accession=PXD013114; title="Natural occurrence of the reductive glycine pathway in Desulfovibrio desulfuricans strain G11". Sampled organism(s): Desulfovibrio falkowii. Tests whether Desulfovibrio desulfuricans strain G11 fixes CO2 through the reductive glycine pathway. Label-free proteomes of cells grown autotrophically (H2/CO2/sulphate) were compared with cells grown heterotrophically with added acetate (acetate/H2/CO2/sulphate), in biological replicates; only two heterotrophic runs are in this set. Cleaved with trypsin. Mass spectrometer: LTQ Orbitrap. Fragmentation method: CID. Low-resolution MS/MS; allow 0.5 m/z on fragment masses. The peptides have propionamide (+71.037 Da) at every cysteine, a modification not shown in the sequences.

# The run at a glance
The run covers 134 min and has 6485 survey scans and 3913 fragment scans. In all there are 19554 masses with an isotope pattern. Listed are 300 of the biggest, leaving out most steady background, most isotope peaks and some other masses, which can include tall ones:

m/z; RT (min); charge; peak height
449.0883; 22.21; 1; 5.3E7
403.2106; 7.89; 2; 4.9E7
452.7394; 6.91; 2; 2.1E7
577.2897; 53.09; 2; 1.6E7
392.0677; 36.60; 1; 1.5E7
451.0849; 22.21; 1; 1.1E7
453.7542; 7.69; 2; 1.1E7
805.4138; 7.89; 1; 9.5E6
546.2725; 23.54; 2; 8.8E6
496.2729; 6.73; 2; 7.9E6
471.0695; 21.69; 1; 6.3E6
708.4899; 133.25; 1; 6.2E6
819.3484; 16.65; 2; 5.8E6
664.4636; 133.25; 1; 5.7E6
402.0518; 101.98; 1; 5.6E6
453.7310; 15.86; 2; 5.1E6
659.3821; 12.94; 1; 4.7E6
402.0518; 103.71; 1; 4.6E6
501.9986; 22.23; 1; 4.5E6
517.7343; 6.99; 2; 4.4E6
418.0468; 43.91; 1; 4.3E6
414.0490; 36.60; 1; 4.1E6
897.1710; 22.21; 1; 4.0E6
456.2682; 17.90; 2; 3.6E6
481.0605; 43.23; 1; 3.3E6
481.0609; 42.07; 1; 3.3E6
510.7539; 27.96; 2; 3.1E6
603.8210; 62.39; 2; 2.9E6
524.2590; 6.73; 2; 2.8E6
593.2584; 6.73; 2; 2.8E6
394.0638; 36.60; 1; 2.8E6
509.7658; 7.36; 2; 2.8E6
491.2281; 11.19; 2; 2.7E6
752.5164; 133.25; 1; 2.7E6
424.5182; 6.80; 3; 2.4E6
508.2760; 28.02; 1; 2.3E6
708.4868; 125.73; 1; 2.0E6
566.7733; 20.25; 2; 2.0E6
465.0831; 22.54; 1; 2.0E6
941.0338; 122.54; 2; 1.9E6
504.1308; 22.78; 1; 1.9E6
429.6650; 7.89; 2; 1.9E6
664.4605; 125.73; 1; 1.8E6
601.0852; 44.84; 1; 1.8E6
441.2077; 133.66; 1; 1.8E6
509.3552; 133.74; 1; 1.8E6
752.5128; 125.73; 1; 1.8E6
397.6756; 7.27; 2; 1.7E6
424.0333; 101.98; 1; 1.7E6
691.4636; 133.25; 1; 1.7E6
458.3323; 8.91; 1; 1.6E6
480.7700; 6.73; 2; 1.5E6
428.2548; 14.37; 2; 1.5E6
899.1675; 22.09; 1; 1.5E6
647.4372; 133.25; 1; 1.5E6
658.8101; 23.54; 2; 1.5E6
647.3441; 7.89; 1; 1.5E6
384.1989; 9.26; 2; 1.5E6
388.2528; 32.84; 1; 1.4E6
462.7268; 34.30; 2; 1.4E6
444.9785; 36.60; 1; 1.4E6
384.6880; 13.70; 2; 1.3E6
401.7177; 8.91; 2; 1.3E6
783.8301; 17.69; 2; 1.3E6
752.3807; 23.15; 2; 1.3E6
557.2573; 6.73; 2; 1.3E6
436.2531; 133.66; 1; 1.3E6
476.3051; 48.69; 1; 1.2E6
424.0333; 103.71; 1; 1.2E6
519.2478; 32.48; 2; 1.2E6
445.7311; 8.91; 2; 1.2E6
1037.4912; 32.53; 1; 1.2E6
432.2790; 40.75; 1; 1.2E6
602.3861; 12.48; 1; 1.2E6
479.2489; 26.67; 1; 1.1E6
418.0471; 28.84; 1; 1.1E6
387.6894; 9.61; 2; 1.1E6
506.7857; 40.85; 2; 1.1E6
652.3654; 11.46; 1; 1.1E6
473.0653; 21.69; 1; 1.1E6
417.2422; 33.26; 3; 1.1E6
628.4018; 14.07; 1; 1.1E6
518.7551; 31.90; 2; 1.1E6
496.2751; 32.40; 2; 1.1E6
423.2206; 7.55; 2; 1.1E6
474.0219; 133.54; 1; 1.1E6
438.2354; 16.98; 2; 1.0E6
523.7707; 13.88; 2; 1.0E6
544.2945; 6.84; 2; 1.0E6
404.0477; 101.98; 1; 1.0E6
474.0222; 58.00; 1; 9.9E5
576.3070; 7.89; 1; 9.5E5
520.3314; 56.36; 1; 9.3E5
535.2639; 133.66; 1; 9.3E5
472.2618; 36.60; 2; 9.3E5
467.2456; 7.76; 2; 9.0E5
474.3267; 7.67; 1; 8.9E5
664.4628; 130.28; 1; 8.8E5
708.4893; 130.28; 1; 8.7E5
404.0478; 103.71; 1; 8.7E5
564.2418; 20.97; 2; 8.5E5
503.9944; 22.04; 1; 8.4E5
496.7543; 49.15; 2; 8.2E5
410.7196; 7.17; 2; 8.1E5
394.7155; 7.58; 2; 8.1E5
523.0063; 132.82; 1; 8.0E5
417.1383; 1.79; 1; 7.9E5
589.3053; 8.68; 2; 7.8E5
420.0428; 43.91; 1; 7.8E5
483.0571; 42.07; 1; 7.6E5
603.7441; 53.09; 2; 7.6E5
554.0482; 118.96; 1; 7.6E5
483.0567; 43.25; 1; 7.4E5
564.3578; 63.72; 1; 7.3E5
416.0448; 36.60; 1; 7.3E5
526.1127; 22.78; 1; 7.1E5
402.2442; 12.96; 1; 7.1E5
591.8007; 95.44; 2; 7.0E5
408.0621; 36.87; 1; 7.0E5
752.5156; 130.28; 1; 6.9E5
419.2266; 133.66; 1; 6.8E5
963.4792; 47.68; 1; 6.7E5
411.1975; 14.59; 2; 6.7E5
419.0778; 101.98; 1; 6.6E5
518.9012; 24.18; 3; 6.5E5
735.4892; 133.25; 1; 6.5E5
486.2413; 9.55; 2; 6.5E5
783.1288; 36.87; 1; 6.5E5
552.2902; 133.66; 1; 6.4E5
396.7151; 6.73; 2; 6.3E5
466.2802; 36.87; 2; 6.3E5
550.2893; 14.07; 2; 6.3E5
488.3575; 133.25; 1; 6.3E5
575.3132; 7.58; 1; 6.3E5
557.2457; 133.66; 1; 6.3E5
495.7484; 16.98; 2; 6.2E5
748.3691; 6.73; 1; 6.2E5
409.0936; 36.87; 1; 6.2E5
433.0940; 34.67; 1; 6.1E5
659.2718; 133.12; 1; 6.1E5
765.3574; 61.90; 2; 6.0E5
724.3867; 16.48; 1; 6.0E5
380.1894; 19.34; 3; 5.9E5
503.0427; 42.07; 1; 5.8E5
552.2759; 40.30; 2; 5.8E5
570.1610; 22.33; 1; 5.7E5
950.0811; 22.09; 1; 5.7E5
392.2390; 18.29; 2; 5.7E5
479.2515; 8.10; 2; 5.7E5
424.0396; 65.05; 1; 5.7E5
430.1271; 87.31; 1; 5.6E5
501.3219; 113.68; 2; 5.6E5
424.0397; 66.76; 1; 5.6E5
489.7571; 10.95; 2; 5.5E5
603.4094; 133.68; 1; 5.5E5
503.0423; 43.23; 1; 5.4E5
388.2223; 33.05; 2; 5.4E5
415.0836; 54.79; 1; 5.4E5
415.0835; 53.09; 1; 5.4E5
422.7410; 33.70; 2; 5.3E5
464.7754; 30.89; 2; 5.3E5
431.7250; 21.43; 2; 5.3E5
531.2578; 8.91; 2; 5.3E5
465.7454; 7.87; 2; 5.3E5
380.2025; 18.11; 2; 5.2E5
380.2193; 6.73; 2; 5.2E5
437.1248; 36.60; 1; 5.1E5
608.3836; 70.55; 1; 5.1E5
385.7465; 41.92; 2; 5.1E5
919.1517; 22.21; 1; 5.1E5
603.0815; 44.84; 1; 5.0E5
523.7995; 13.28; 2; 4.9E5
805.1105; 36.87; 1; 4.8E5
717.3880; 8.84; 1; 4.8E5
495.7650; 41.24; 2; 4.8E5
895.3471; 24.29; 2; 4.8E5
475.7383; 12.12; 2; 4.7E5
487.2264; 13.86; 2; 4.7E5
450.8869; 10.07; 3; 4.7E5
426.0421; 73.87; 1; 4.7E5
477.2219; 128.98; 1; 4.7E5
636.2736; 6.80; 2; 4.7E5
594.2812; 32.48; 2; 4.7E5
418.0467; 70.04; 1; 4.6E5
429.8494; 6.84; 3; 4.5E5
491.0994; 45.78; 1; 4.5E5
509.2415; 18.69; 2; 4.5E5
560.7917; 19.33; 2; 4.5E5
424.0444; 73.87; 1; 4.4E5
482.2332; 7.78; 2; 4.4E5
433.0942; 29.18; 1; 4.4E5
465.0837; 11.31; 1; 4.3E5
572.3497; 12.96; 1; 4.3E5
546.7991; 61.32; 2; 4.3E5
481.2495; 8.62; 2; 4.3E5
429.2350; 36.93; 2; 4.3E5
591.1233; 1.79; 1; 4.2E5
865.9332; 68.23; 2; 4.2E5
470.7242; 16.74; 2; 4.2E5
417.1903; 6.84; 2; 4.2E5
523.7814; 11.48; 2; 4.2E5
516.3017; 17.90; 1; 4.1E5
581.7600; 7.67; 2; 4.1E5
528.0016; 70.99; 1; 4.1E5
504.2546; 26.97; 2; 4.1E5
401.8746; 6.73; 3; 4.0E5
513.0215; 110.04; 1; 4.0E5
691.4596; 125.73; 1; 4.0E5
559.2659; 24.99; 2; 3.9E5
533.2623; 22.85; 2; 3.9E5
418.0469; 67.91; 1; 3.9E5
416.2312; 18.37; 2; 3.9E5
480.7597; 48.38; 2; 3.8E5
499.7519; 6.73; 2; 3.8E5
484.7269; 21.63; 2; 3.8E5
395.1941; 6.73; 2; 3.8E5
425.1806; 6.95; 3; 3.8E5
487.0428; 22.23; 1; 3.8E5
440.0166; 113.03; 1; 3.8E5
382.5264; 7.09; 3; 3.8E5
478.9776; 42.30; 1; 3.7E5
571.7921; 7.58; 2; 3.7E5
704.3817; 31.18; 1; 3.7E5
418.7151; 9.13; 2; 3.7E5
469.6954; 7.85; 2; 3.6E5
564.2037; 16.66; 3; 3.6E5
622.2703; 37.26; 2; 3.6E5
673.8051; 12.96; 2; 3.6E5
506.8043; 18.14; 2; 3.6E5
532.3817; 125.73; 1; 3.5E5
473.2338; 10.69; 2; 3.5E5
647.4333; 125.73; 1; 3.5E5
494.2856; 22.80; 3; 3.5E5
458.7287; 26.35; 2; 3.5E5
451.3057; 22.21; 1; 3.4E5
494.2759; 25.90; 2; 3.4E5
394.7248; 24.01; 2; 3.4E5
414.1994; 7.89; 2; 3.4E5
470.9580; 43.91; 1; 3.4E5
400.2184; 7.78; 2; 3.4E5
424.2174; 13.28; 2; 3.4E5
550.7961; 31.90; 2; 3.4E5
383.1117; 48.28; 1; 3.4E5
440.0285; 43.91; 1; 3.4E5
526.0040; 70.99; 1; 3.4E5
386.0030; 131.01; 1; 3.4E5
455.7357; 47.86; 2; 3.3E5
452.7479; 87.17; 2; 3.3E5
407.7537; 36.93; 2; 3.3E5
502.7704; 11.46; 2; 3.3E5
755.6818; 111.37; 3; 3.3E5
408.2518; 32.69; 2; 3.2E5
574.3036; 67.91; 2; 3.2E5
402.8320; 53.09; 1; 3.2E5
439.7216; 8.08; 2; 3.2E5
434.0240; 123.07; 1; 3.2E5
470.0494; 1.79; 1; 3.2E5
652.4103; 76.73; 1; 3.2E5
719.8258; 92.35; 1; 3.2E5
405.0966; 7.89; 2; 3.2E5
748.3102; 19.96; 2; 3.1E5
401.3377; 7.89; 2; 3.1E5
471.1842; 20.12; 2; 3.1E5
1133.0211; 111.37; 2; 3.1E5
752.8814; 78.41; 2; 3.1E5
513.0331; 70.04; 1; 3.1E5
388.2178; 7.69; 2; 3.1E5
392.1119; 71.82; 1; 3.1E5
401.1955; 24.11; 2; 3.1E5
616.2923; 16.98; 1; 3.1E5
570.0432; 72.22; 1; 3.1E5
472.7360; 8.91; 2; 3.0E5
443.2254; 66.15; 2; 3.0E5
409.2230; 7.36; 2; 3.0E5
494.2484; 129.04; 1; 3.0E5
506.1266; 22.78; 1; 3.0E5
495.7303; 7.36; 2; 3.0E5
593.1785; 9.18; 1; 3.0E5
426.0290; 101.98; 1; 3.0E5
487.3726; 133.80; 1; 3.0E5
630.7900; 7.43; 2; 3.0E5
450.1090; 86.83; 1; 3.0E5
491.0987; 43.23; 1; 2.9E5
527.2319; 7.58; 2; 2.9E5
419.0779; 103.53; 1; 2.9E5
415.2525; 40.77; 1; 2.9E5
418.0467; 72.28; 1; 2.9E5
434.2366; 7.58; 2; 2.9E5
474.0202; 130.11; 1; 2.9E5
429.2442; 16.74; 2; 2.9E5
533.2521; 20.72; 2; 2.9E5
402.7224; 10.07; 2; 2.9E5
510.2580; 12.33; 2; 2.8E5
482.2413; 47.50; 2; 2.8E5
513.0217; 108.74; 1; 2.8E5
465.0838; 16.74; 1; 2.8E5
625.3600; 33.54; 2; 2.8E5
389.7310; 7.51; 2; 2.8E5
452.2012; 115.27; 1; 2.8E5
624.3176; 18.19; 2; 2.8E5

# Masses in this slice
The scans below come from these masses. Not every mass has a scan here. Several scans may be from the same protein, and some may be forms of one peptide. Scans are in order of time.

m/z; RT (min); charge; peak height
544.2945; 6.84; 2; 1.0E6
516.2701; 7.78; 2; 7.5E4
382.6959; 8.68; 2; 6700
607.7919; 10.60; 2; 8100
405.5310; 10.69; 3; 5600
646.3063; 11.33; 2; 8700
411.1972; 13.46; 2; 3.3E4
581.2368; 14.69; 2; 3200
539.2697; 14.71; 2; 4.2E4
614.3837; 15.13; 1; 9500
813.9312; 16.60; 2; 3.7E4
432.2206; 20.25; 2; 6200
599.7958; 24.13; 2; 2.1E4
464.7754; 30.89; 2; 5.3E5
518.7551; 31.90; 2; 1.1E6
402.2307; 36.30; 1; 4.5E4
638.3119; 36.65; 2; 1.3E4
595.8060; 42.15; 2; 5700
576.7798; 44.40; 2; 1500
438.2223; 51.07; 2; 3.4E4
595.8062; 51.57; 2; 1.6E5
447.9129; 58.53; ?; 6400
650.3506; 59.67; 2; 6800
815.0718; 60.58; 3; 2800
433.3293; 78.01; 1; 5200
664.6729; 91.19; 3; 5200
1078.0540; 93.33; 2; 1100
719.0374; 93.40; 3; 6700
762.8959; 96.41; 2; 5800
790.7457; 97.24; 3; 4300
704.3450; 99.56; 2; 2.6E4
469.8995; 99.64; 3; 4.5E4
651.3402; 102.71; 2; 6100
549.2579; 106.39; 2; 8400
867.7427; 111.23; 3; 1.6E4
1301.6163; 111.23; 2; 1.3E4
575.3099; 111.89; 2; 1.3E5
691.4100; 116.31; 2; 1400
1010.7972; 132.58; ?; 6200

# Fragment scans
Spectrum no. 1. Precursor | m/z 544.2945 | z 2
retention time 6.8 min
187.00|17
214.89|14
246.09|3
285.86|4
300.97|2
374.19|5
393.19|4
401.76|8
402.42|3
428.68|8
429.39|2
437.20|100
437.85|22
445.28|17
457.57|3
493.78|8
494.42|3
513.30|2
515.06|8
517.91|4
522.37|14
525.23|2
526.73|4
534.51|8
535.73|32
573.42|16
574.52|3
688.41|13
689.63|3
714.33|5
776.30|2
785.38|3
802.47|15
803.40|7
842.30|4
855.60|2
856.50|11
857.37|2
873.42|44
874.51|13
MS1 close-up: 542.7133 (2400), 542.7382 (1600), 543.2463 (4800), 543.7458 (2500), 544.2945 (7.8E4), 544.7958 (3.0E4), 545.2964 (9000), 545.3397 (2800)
Candidate: TIANDKAQAR [0.99]
Peaks accounted for: y2 = 246.09 | y3 = 374.19 | y4 = 445.28 | y5 = 573.42 | y6 = 688.41 | y7 = 802.47 | y7++ = 401.76 | y8 = 873.42 | y8++ = 437.20 | y9++ = 493.78 | b2 = 214.89 | b5 = 515.06 | b7 = 714.33 | b8 = 842.30 | y7-NH3 = 785.38 | y8-NH3 = 856.50 | a2 = 187.00 | precursor-H2O++ = 535.73 | y5 iso1 = 574.52 | y7 iso1 = 803.40 | y8-NH3 iso1 = 857.37 | y8 iso1 = 874.51

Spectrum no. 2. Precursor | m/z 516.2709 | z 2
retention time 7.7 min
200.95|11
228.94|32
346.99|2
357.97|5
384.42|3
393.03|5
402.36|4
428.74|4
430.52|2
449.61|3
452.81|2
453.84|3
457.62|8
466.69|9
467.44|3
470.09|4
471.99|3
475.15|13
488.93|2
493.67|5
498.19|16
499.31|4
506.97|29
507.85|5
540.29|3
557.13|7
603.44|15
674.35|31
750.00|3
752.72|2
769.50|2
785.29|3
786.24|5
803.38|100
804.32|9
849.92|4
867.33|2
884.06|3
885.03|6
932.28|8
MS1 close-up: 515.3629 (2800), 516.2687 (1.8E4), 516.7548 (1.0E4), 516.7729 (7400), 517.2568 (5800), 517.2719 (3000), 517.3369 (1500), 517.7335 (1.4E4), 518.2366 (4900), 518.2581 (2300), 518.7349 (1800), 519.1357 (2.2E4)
Candidate: VEEAQQTVK [0.99]
Peaks accounted for: y3 = 346.99 | y4 = 475.15 | y5 = 603.44 | y6 = 674.35 | y7 = 803.38 | y8 = 932.28 | y8++ = 466.69 | b2 = 228.94 | b3 = 357.97 | b5 = 557.13 | y7-H2O = 785.29 | b8-H2O = 867.33 | a2 = 200.95 | precursor-H2O++ = 506.97 | y7 iso1 = 804.32

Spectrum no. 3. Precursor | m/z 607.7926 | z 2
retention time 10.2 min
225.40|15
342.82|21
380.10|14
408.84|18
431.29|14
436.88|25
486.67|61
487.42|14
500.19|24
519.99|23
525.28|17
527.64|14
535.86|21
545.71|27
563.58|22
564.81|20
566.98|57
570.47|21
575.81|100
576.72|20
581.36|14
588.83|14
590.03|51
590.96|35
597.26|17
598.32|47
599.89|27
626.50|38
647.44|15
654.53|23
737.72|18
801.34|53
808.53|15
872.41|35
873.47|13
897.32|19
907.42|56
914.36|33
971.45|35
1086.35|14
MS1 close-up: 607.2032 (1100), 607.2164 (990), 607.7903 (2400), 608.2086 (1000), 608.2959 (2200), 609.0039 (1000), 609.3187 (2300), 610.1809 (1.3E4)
Candidate: GSVVAM[Oxidation]ESHGPK [0.99]
Peaks accounted for: y5 = 525.28 | y7 = 801.34 | y8 = 872.41 | y8++ = 436.88 | y9 = 971.45 | y10++ = 535.86 | b9 = 914.36 | y9++ or b10++ = 486.67 | precursor-H2O++ = 598.32 | y8 iso1 = 873.47

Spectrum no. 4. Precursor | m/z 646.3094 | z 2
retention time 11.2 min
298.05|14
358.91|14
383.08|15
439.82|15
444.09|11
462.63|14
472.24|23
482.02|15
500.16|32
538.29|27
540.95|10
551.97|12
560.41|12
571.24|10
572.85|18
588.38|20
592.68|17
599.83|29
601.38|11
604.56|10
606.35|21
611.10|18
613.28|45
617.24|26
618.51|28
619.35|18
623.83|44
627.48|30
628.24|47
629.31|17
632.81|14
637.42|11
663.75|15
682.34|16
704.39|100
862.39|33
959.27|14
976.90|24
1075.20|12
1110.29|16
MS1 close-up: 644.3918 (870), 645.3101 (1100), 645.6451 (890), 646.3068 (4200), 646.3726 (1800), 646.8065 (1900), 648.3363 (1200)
Candidate: SEVNSAGNEASVK [0.90]
Peaks accounted for: y7 = 704.39 | y9 = 862.39 | y11++ = 538.29 | b6 = 588.38 | b5-NH3 = 500.16 | b6-NH3 = 571.24 | b7-H2O = 627.48 | b7-NH3 = 628.24 | precursor-H2O++ = 637.42 | b7-NH3 iso1 = 629.31

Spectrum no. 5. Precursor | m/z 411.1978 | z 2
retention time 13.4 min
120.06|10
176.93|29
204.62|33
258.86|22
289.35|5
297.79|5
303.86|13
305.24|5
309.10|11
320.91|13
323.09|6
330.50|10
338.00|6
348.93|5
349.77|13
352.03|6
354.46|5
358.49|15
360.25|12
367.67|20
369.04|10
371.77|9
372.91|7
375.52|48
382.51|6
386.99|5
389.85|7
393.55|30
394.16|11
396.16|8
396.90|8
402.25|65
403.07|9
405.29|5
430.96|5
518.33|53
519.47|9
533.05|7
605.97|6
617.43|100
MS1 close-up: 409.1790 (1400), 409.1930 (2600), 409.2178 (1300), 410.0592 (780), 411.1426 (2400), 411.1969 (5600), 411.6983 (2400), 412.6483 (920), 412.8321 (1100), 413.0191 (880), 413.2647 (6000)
Candidate: GFVDNNR [0.95]
Peaks accounted for: y4 = 518.33 | y5 = 617.43 | y5++ = 309.10 | y6++ = 382.51 | b3 = 303.86 | b5 = 533.05 | a2 = 176.93 | precursor-H2O++ = 402.25 | imm F = 120.06 | y4 iso1 = 519.47

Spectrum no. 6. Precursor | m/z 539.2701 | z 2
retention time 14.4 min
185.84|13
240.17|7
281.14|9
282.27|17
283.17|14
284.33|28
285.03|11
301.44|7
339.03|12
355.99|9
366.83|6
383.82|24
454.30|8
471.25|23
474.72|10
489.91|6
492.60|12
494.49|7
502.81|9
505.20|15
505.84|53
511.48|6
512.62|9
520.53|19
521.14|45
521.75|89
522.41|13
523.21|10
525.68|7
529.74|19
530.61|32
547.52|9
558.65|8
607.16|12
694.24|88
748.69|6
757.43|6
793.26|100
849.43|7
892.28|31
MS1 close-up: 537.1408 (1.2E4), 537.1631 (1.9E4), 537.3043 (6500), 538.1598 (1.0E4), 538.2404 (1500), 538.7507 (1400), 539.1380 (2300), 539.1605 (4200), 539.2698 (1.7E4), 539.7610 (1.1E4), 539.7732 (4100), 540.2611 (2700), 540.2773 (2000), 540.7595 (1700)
Candidate: ANVVSSNGAMK [0.99]
Peaks accounted for: y6 = 607.16 | y7 = 694.24 | y8 = 793.26 | y9 = 892.28 | b2 = 185.84 | b3 = 285.03 | b5 = 471.25 | a4 = 355.99 | precursor-H2O++ = 530.61

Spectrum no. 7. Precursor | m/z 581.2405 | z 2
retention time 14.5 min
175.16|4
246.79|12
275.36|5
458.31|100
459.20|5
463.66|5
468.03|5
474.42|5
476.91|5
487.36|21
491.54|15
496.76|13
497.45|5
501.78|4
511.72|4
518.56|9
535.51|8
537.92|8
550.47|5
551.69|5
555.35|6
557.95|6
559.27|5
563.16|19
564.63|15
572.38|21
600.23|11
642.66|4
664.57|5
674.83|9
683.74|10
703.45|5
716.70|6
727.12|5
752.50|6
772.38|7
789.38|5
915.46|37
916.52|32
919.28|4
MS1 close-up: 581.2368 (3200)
Candidate: DMPDDTPDQK [0.95]
Peaks accounted for: y2 = 275.36 | y4 = 487.36 | y6 = 703.45 | y8 = 915.46 | y8++ = 458.31 | b7 = 772.38 | precursor-H2O++ = 572.38

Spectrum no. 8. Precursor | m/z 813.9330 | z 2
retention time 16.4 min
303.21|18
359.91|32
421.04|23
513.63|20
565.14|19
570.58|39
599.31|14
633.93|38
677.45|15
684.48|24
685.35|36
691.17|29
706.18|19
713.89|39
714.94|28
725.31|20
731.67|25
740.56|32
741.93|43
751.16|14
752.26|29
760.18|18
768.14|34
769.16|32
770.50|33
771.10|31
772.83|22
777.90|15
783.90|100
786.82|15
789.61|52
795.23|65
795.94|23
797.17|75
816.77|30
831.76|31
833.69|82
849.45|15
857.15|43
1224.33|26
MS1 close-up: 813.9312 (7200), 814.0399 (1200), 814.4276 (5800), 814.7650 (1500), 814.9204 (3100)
Candidate: none found

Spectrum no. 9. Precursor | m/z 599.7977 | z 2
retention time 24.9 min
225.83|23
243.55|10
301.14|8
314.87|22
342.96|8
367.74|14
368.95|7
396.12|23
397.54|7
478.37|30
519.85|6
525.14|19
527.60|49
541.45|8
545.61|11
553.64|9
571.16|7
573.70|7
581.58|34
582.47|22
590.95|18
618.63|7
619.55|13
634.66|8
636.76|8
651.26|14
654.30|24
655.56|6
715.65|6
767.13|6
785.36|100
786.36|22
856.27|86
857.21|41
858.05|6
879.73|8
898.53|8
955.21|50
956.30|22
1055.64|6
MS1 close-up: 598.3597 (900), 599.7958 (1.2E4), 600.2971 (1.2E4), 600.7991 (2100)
Compared with scan 3, the neutral mass is about 15.99 Da lighter. Shared peaks include that scan's y5. Moved by the same mass, divided by the ion's charge: scan 3's b9 to 898.53, y7 to 785.36, y8 to 856.27, y9 to 955.21, y10++ to 527.60.
Candidate: GSVVAMESHGPK [0.99]
Peaks accounted for: y3 = 301.14 | y5 = 525.14 | y6 = 654.30 | y7 = 785.36 | y8 = 856.27 | y9 = 955.21 | y10++ = 527.60 | y11++ = 571.16 | b4 = 342.96 | b9 = 898.53 | y7-H2O = 767.13 | b5-H2O = 396.12 | y9++ or b10++ = 478.37 | precursor-H2O++ = 590.95 | y7 iso1 = 786.36 | y8 iso1 = 857.21 | y9 iso1 = 956.30

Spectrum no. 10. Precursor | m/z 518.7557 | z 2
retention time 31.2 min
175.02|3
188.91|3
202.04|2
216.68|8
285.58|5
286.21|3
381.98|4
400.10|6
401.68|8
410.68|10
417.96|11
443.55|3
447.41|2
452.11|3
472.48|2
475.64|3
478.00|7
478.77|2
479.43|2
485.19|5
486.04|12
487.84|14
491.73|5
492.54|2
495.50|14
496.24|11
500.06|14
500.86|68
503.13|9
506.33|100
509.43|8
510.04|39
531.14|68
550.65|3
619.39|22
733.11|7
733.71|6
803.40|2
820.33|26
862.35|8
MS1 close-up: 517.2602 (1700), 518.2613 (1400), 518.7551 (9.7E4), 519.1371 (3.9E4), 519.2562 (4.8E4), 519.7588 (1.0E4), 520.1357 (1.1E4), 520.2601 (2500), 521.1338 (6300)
Candidate: DTSNLPAYR [0.99]
Peaks accounted for: y1 = 175.02 | y4 = 506.33 | y5 = 619.39 | y7 = 820.33 | y7++ = 410.68 | b4 = 417.96 | b5 = 531.14 | b8 = 862.35 | y7-NH3 = 803.40 | y7-H2O++ = 401.68 | b3-H2O = 286.21 | b4-H2O = 400.10 | a2 = 188.91 | a5 = 503.13 | precursor-H2O++ = 510.04

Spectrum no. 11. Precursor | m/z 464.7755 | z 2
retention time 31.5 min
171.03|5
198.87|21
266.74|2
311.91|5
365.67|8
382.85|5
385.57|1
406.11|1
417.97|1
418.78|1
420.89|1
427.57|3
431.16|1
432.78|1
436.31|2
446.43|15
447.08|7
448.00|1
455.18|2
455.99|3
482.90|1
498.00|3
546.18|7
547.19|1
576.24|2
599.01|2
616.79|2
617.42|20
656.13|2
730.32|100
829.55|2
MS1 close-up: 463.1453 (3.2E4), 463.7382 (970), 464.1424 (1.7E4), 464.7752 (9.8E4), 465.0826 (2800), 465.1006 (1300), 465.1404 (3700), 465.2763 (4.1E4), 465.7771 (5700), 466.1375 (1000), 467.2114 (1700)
Candidate: VVIADVNAK [0.99]
Peaks accounted for: y5 = 546.18 | y6 = 617.42 | y7 = 730.32 | y7++ = 365.67 | b2 = 198.87 | b3 = 311.91 | b4 = 382.85 | b5 = 498.00 | a2 = 171.03 | y5 iso1 = 547.19

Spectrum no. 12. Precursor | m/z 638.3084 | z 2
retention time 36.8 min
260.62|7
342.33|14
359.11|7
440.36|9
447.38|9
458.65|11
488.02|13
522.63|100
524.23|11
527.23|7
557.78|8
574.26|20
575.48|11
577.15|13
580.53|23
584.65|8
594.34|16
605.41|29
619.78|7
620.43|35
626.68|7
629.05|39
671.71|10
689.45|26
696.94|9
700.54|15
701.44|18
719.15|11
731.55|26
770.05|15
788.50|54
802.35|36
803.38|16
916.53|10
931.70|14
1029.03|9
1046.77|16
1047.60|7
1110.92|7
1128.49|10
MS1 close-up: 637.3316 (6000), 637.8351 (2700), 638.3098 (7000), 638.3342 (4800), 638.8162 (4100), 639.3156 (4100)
Candidate: EVMQGPGTESLK [0.90]
Peaks accounted for: y5 = 577.15 | y7 = 731.55 | y8 = 788.50 | y9 = 916.53 | y9++ = 458.65 | y10++ = 524.23 | b4 = 488.02 | y11-H2O = 1128.49 | b5-H2O = 527.23 | precursor-H2O++ = 629.05

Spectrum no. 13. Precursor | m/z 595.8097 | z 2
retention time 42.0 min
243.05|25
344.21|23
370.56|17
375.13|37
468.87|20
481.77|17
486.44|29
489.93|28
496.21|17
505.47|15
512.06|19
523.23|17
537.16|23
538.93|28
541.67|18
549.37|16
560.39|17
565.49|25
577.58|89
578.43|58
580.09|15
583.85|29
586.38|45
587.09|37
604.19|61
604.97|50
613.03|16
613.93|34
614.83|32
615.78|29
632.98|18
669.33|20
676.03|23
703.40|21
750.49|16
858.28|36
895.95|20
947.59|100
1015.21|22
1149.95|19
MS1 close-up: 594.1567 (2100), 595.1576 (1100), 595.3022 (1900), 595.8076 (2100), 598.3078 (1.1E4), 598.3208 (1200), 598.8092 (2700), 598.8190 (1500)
Candidate: LEEDVTSLQR with an M+1 precursor [0.99]
Peaks accounted for: y5 = 604.19 | y6 = 703.40 | y8 = 947.59 | y9++ = 538.93 | b2 = 243.05 | b9 = 1015.21 | b6-H2O = 669.33 | a3 = 344.21 | precursor-H2O++ = 586.38 | precursor-NH3++ = 587.09

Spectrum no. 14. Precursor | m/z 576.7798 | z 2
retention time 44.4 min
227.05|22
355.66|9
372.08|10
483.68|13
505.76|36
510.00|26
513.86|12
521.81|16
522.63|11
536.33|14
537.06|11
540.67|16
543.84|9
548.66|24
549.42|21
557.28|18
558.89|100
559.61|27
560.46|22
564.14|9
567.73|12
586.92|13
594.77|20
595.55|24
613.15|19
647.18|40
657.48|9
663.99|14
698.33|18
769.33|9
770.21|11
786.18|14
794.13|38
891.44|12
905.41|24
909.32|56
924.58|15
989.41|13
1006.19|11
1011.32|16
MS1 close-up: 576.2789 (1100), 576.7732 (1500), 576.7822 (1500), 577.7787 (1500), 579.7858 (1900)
Candidate: DQDFSAQLTK [0.99]
Peaks accounted for: y6 = 647.18 | y7 = 794.13 | y8 = 909.32 | b4 = 505.76 | b6 = 663.99 | b8 = 905.41 | b9 = 1006.19 | b2-NH3 = 227.05 | precursor-H2O++ = 567.73

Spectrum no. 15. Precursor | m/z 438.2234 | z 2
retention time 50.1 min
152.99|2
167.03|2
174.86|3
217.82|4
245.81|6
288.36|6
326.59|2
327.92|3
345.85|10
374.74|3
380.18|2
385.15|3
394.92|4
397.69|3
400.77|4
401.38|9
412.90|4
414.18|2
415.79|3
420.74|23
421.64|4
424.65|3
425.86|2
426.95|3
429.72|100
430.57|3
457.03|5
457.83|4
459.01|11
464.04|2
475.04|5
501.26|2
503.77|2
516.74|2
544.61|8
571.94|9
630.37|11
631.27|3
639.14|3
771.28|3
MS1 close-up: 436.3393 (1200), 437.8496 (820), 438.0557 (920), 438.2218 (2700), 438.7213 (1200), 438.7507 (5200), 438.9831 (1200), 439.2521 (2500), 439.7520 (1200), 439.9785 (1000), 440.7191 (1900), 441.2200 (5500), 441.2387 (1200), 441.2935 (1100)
Candidate: NMNDILR [0.95]
Peaks accounted for: y3 = 401.38 | y5 = 630.37 | b4 = 475.04 | b4-H2O = 457.03 | y5 iso1 = 631.27

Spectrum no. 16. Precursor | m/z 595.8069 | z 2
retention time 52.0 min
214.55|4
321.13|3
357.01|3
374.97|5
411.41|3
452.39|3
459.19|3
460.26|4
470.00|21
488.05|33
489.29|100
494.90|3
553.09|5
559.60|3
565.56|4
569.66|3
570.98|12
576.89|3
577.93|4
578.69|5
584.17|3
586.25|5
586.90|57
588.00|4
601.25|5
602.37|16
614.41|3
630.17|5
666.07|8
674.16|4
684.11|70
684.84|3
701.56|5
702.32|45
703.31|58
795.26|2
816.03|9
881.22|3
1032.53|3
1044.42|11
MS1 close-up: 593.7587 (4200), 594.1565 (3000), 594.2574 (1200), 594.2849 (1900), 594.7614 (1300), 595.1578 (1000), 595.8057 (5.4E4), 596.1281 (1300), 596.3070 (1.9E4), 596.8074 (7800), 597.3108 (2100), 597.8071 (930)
Candidate: TGDTLTIPACK [0.99]
Peaks accounted for: y2 = 321.13 | y4 = 489.29 | y5 = 602.37 | y6 = 703.31 | y8++ = 459.19 | y9 = 1032.53 | b5 = 488.05 | b7 = 702.32 | b10 = 1044.42 | b4-H2O = 357.01 | b5-H2O = 470.00 | b6-H2O = 570.98 | a5 = 460.26 | precursor-H2O++ = 586.90

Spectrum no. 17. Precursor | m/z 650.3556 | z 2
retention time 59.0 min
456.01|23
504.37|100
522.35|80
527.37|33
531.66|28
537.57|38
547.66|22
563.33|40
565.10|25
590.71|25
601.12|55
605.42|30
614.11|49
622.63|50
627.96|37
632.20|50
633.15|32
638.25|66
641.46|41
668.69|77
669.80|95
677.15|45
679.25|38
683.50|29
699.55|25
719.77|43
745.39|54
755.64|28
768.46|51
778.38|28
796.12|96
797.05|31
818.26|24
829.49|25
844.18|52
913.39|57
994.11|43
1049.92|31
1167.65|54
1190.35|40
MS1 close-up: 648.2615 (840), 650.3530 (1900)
Candidate: VGEGIVQIGNTGR [0.90]
Peaks accounted for: y5 = 504.37 | y7 = 745.39 | y8 = 844.18 | b5 = 456.01 | b7 = 683.50 | b8-H2O = 778.38 | precursor-H2O++ = 641.46

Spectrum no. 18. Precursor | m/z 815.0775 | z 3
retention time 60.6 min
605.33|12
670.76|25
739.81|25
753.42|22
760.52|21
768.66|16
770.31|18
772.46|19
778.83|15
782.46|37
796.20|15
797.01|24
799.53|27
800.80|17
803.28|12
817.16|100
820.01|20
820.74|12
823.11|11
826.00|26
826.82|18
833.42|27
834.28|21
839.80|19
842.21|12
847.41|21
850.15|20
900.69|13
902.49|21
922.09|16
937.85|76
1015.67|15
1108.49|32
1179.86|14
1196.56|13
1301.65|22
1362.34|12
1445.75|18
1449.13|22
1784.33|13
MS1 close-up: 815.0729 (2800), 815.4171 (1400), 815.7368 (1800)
Candidate: QVELVAQDDQCKPELATNAATK [0.90]
Peaks accounted for: y6 = 605.33 | y10 = 1015.67 | y13 = 1445.75 | y16++ = 902.49 | y17++ = 937.85 | b7 = 768.66 | y20++ or b10-H2O = 1108.49

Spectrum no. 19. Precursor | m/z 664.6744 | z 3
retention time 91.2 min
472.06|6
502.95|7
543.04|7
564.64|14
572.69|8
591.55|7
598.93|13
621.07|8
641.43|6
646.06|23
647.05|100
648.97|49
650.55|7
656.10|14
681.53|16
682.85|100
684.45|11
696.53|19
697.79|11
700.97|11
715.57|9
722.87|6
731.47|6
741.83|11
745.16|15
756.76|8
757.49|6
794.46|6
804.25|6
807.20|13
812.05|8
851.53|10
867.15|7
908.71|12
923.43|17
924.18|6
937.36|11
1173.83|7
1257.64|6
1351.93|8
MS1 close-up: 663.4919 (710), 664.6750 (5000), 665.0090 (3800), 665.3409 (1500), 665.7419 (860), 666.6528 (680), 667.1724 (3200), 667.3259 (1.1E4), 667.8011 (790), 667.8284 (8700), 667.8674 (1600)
Candidate: REQPDIVVFGGYQPTASK [0.90]
Peaks accounted for: y7 = 794.46 | y8 = 851.53 | y9 = 908.71 | y14++ = 741.83 | b8 = 937.36 | b9++ = 543.04 | b12++ = 681.53 | b17++ = 923.43

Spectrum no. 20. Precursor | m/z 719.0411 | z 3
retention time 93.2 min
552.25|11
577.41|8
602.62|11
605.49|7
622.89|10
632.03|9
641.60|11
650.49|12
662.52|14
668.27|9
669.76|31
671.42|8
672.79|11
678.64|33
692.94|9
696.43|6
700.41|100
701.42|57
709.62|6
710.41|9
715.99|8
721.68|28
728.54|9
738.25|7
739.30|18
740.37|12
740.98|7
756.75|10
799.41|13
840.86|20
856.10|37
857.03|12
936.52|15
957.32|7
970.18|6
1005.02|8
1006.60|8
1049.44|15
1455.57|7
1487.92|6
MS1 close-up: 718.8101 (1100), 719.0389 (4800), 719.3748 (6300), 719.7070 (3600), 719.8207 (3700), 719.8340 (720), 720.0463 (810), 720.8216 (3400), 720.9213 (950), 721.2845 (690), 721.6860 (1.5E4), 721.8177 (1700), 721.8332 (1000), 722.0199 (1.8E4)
Candidate: IGVAGAHSGDLASYGVPSLNAAK [0.90]
Peaks accounted for: y7 = 700.41 | y8 = 799.41 | y9 = 856.10 | y21+++ = 662.52 | b12 = 1049.44 | b14++ = 650.49 | b15++ = 678.64 | b16 = 1455.57 | b16++ = 728.54 | b22++ = 1005.02 | b15-H2O++ = 669.76 | y7 iso1 = 701.42 | y9 iso1 = 857.03

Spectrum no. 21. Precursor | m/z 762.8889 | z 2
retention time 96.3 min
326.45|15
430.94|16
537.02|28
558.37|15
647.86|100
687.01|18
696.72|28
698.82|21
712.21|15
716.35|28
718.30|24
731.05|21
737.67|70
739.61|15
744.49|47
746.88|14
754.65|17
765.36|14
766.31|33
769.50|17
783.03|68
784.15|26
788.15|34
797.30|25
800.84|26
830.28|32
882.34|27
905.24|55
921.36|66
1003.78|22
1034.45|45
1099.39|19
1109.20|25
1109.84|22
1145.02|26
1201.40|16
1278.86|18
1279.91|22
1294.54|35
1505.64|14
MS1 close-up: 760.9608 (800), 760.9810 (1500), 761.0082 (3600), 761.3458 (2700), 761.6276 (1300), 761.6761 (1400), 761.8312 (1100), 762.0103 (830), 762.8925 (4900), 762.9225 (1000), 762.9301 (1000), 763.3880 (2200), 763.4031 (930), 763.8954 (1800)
Candidate: TGDAAGMALSIYQVK [0.90]
Peaks accounted for: y4 = 537.02 | y8 = 921.36 | y10 = 1109.20 | y14++ = 712.21 | b9 = 788.15

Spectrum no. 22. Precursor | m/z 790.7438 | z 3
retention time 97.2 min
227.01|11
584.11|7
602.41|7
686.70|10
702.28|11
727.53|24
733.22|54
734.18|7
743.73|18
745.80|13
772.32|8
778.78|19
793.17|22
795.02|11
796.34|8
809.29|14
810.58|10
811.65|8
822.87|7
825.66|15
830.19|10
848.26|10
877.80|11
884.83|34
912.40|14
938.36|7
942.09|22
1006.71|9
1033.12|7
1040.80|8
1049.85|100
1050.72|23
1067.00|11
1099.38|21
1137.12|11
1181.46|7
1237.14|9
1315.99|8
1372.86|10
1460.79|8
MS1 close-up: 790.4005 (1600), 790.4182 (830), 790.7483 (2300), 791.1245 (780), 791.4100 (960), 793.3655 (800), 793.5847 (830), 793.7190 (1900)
Candidate: TAVSQDPNAIGYVGIGHLDNSIK with an M+1 precursor [0.55] or TAVSQDPN[Deamidated]AIGYVGIGHLDNSIK [0.30]
Peaks accounted for (first sequence): y13 = 1372.86 | y13++ = 686.70 | y15++ = 778.78 | y17++ = 884.83 | y18++ = 942.09 | y20++ = 1049.85 | y21++ = 1099.38 | y21+++ = 733.22 | b6 = 602.41 | b16++ = 772.32 | y7-NH3 = 809.29 | y20-H2O++ = 1040.80 | b8-NH3 = 796.34 | y14++ or b15++ = 743.73

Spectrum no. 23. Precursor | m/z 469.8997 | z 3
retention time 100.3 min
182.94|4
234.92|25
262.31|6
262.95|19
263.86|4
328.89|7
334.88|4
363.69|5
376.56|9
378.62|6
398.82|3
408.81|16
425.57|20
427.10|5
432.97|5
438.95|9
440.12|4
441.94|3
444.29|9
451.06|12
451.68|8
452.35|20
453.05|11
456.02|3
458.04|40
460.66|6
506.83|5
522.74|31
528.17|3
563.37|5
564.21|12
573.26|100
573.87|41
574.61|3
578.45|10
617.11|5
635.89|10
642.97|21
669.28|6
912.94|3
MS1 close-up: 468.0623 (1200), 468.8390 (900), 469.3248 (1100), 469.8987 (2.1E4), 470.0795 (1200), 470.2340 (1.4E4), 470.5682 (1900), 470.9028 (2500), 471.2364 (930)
Candidate: DFTDLFPDKGPR [0.95]
Peaks accounted for: y3 = 328.89 | y6 = 669.28 | y6++ = 334.88 | y7++ = 408.81 | y9++ = 522.74 | y10++ = 573.26 | b2 = 262.95 | b11++ = 617.11 | y4-H2O = 438.95 | y10-H2O+++ = 376.56 | a2 = 234.92 | a4 = 451.06 | y10-H2O++ or a5 = 564.21

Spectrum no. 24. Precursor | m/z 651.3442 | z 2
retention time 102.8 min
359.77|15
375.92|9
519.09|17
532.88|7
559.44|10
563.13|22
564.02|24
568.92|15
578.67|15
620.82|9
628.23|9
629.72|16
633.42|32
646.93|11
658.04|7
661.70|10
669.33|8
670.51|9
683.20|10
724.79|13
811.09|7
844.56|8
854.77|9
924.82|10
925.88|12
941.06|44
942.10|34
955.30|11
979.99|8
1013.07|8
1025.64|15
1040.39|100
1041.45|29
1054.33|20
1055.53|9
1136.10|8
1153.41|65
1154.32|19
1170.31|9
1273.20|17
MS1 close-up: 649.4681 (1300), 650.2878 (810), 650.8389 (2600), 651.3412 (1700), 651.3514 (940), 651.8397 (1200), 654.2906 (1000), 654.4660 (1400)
Candidate: FVELDHSIVLE with an M+1 precursor [0.90]
Peaks accounted for: y9 = 1054.33 | y10 = 1153.41 | b3 = 375.92 | b9 = 1040.39 | b7-NH3 = 811.09 | b9 iso1 = 1041.45 | y10 iso1 = 1154.32

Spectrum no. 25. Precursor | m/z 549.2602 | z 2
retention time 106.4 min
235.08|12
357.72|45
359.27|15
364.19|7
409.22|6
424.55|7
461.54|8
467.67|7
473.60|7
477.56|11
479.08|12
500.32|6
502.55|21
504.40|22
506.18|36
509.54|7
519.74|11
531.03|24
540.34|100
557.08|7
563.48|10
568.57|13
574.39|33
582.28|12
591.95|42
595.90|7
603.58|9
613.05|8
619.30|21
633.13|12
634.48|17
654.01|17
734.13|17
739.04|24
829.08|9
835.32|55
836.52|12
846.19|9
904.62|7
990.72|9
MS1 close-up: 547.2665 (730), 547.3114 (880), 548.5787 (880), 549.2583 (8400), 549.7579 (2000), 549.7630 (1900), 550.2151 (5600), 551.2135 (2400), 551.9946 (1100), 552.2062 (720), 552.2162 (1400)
Candidate: DFTDLFPDK [0.99]
Peaks accounted for: y3 = 359.27 | y4 = 506.18 | y5 = 619.30 | y6 = 734.13 | y7 = 835.32 | b3 = 364.19 | b4 = 479.08 | b5 = 591.95 | b6 = 739.04 | y7-H2O++ = 409.22 | a2 = 235.08 | precursor-H2O++ = 540.34

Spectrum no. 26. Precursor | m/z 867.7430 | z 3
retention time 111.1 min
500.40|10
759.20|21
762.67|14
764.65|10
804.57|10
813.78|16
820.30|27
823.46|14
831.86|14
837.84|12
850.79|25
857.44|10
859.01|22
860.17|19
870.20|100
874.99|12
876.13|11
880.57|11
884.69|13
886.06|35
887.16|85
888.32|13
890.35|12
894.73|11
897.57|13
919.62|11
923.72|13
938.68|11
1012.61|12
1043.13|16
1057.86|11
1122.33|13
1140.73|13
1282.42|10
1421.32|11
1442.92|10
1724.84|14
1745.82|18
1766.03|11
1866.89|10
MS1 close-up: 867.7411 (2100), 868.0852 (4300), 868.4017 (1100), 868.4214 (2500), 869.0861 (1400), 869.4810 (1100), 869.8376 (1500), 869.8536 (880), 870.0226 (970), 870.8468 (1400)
Candidate: IVSMSPSATTPGLTEDGNNPYFFR [0.60]
Peaks accounted for: b22++ = 1140.73 | b5-H2O = 500.40 | y14++ or b17-H2O++ = 813.78

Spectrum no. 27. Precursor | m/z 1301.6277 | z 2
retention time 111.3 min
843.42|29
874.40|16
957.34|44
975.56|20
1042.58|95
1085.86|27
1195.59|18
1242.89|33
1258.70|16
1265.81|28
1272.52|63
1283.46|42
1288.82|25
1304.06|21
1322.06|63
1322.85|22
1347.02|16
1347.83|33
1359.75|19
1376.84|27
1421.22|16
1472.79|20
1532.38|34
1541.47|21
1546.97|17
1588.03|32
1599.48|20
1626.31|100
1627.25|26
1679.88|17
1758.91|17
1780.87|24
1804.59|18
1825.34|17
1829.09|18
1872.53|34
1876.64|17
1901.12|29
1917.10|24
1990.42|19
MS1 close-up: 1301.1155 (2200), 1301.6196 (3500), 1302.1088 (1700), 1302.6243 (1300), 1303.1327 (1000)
Candidate: IVSMSPSATTPGLTEDGNNPYFFR with an M+1 precursor [0.99]
Peaks accounted for: y6 = 843.42 | y7 = 957.34 | y10 = 1258.70 | y11 = 1359.75 | y16 = 1829.09 | y19++ = 1042.58 | b9 = 874.40 | b10 = 975.56 | b13 = 1242.89 | b16 = 1588.03 | b18 = 1758.91 | y12 or b15 = 1472.79

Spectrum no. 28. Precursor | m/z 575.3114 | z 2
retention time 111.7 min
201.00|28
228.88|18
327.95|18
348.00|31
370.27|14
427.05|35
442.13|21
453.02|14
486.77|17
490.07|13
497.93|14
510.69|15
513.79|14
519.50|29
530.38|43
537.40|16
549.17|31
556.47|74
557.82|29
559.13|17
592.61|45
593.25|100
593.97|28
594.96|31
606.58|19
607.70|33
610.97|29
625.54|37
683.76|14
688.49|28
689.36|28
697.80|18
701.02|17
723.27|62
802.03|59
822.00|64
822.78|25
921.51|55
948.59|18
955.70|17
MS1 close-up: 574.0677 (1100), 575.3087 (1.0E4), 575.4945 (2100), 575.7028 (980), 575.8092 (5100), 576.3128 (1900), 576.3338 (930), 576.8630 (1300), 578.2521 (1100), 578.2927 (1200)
Candidate: DIVVDFLNSK [0.95]
Peaks accounted for: y3 = 348.00 | y6 = 723.27 | y7 = 822.00 | y8 = 921.51 | b2 = 228.88 | b3 = 327.95 | b4 = 427.05 | b6 = 689.36 | a2 = 201.00

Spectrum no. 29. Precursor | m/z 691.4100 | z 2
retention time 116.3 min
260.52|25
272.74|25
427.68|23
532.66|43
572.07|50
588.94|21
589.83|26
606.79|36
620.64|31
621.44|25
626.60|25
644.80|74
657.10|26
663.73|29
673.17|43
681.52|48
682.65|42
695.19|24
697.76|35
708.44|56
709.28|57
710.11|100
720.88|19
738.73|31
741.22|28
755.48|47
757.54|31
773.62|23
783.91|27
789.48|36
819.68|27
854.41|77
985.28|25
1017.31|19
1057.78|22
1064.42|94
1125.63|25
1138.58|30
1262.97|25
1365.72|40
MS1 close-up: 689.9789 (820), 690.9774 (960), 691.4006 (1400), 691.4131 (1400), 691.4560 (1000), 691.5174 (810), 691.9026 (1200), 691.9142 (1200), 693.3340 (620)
Candidate: IGFPIPLTGEIPK [0.98]
Peaks accounted for: y7 = 757.54 | y8 = 854.41 | y8++ = 427.68 | y10 = 1064.42 | y10++ = 532.66 | y11++ = 606.79 | b11 = 1138.58

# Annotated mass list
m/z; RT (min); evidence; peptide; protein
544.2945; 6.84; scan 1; TIANDKAQAR; Branched-chain amino acid ABC transporter substrate-binding protein (A0ABQ0E7C3)
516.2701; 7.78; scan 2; VEEAQQTVK; 4Fe-4S ferredoxin-type domain-containing protein (A0ABQ0E5C8)
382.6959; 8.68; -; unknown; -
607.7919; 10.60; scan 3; GSVVAM[Oxidation]ESHGPK; ABC transporter substrate-binding protein (A0ABQ0E4B5)
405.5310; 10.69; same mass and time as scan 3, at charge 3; GSVVAM[Oxidation]ESHGPK; ABC transporter substrate-binding protein (A0ABQ0E4B5)
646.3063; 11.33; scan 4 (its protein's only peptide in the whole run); SEVNSAGNEASVK; Uncharacterized protein (A0ABQ0E7W1) (rests on one peptide)
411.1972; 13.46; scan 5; GFVDNNR; Branched-chain amino acid ABC transporter substrate-binding protein (A0ABQ0E7C3)
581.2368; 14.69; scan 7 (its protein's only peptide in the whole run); DMPDDTPDQK; 5'-deoxynucleotidase (A0ABQ0EBD0) (rests on one peptide)
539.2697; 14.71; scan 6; ANVVSSNGAMK; Phosphate-binding protein (A0ABQ0E9G3)
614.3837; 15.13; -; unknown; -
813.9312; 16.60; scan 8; unknown; -
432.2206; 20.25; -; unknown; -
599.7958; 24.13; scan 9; GSVVAMESHGPK; ABC transporter substrate-binding protein (A0ABQ0E4B5)
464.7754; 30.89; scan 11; VVIADVNAK; Branched-chain amino acid ABC transporter substrate-binding protein (A0ABQ0E7C3)
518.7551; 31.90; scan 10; DTSNLPAYR; Branched-chain amino acid ABC transporter substrate-binding protein (A0ABQ0E7C3)
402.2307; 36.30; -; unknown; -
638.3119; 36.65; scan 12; EVMQGPGTESLK; Efflux RND transporter periplasmic adaptor subunit (A0ABQ0E4K2)
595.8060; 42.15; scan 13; LEEDVTSLQR with an M+1 precursor; Efflux RND transporter periplasmic adaptor subunit (A0ABQ0E4K2)
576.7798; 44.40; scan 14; DQDFSAQLTK; ABC transporter substrate-binding protein (A0ABQ0E4B5)
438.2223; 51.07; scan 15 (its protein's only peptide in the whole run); NMNDILR; Nucleoid-associated protein Defa_00400 (A0ABQ0E4I6) (rests on one peptide)
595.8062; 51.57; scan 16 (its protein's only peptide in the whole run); TGDTLTIPACK; HU family DNA-binding protein (A0ABQ0E7S4) (rests on one peptide)
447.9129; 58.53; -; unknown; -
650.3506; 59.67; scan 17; VGEGIVQIGNTGR; Phosphate-binding protein (A0ABQ0E9G3)
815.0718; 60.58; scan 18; QVELVAQDDQCKPELATNAATK; Branched-chain amino acid ABC transporter substrate-binding protein (A0ABQ0E7C3)
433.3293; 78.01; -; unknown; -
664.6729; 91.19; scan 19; REQPDIVVFGGYQPTASK; Branched-chain amino acid ABC transporter substrate-binding protein (A0ABQ0E7C3)
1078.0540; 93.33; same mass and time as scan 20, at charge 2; IGVAGAHSGDLASYGVPSLNAAK; Branched-chain amino acid ABC transporter substrate-binding protein (A0ABQ0E7C3)
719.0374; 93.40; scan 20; IGVAGAHSGDLASYGVPSLNAAK; Branched-chain amino acid ABC transporter substrate-binding protein (A0ABQ0E7C3)
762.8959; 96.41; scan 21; TGDAAGMALSIYQVK; Branched-chain amino acid ABC transporter substrate-binding protein (A0ABQ0E7C3)
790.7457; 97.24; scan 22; TAVSQDPNAIGYVGIGHLDNSIK with an M+1 precursor (uncertain); Phosphate-binding protein (A0ABQ0E9G3)
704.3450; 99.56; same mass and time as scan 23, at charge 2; DFTDLFPDKGPR; Dissimilatory sulfite reductase D family protein (A0ABQ0EBZ1)
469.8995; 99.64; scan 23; DFTDLFPDKGPR; Dissimilatory sulfite reductase D family protein (A0ABQ0EBZ1)
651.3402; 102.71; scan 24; FVELDHSIVLE with an M+1 precursor; Branched-chain amino acid ABC transporter substrate-binding protein (A0ABQ0E7C3)
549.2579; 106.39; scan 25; DFTDLFPDK; Dissimilatory sulfite reductase D family protein (A0ABQ0EBZ1)
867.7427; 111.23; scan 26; IVSMSPSATTPGLTEDGNNPYFFR (uncertain); Branched-chain amino acid ABC transporter substrate-binding protein (A0ABQ0E7C3), if the peptide is right
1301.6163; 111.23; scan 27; IVSMSPSATTPGLTEDGNNPYFFR with an M+1 precursor; Branched-chain amino acid ABC transporter substrate-binding protein (A0ABQ0E7C3)
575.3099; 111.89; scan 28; DIVVDFLNSK; Dissimilatory sulfite reductase D family protein (A0ABQ0EBZ1)
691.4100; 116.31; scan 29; IGFPIPLTGEIPK; ABC transporter substrate-binding protein (A0ABQ0E4B5)
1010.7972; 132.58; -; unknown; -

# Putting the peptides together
- Scans 1, 5, 10, 11, 18, 19, 20, 21, 24 and 27: 10 peptides of Branched-chain amino acid ABC transporter substrate-binding protein (Defa_08580, A0ABQ0E7C3). These scans cover residues 29-60, 67-88, 118-151, 178-184, 216-233, 276-284, 348-362 and 366-376 of its 376 residues. Scan 26 may belong here too.
- Scans 3, 9, 14 and 29: 3 peptides of ABC transporter substrate-binding protein (Defa_00720, A0ABQ0E4B5). These scans cover residues 45-57 and 214-235 of its 405 residues.
- Scans 6, 17 and 22: 3 peptides of Phosphate-binding protein (Defa_17540, A0ABQ0E9G3). These scans cover residues 79-91 and 181-214 of its 278 residues.
- Scans 12 and 13: 2 peptides of Efflux RND transporter periplasmic adaptor subunit (Defa_01250, A0ABQ0E4K2). These scans cover residues 97-108 and 145-154 of its 314 residues.
- Scans 23, 25 and 28: 3 peptides of Dissimilatory sulfite reductase D family protein (Defa_28110, A0ABQ0EBZ1). These scans cover residues 6-15 and 26-37 of its 78 residues.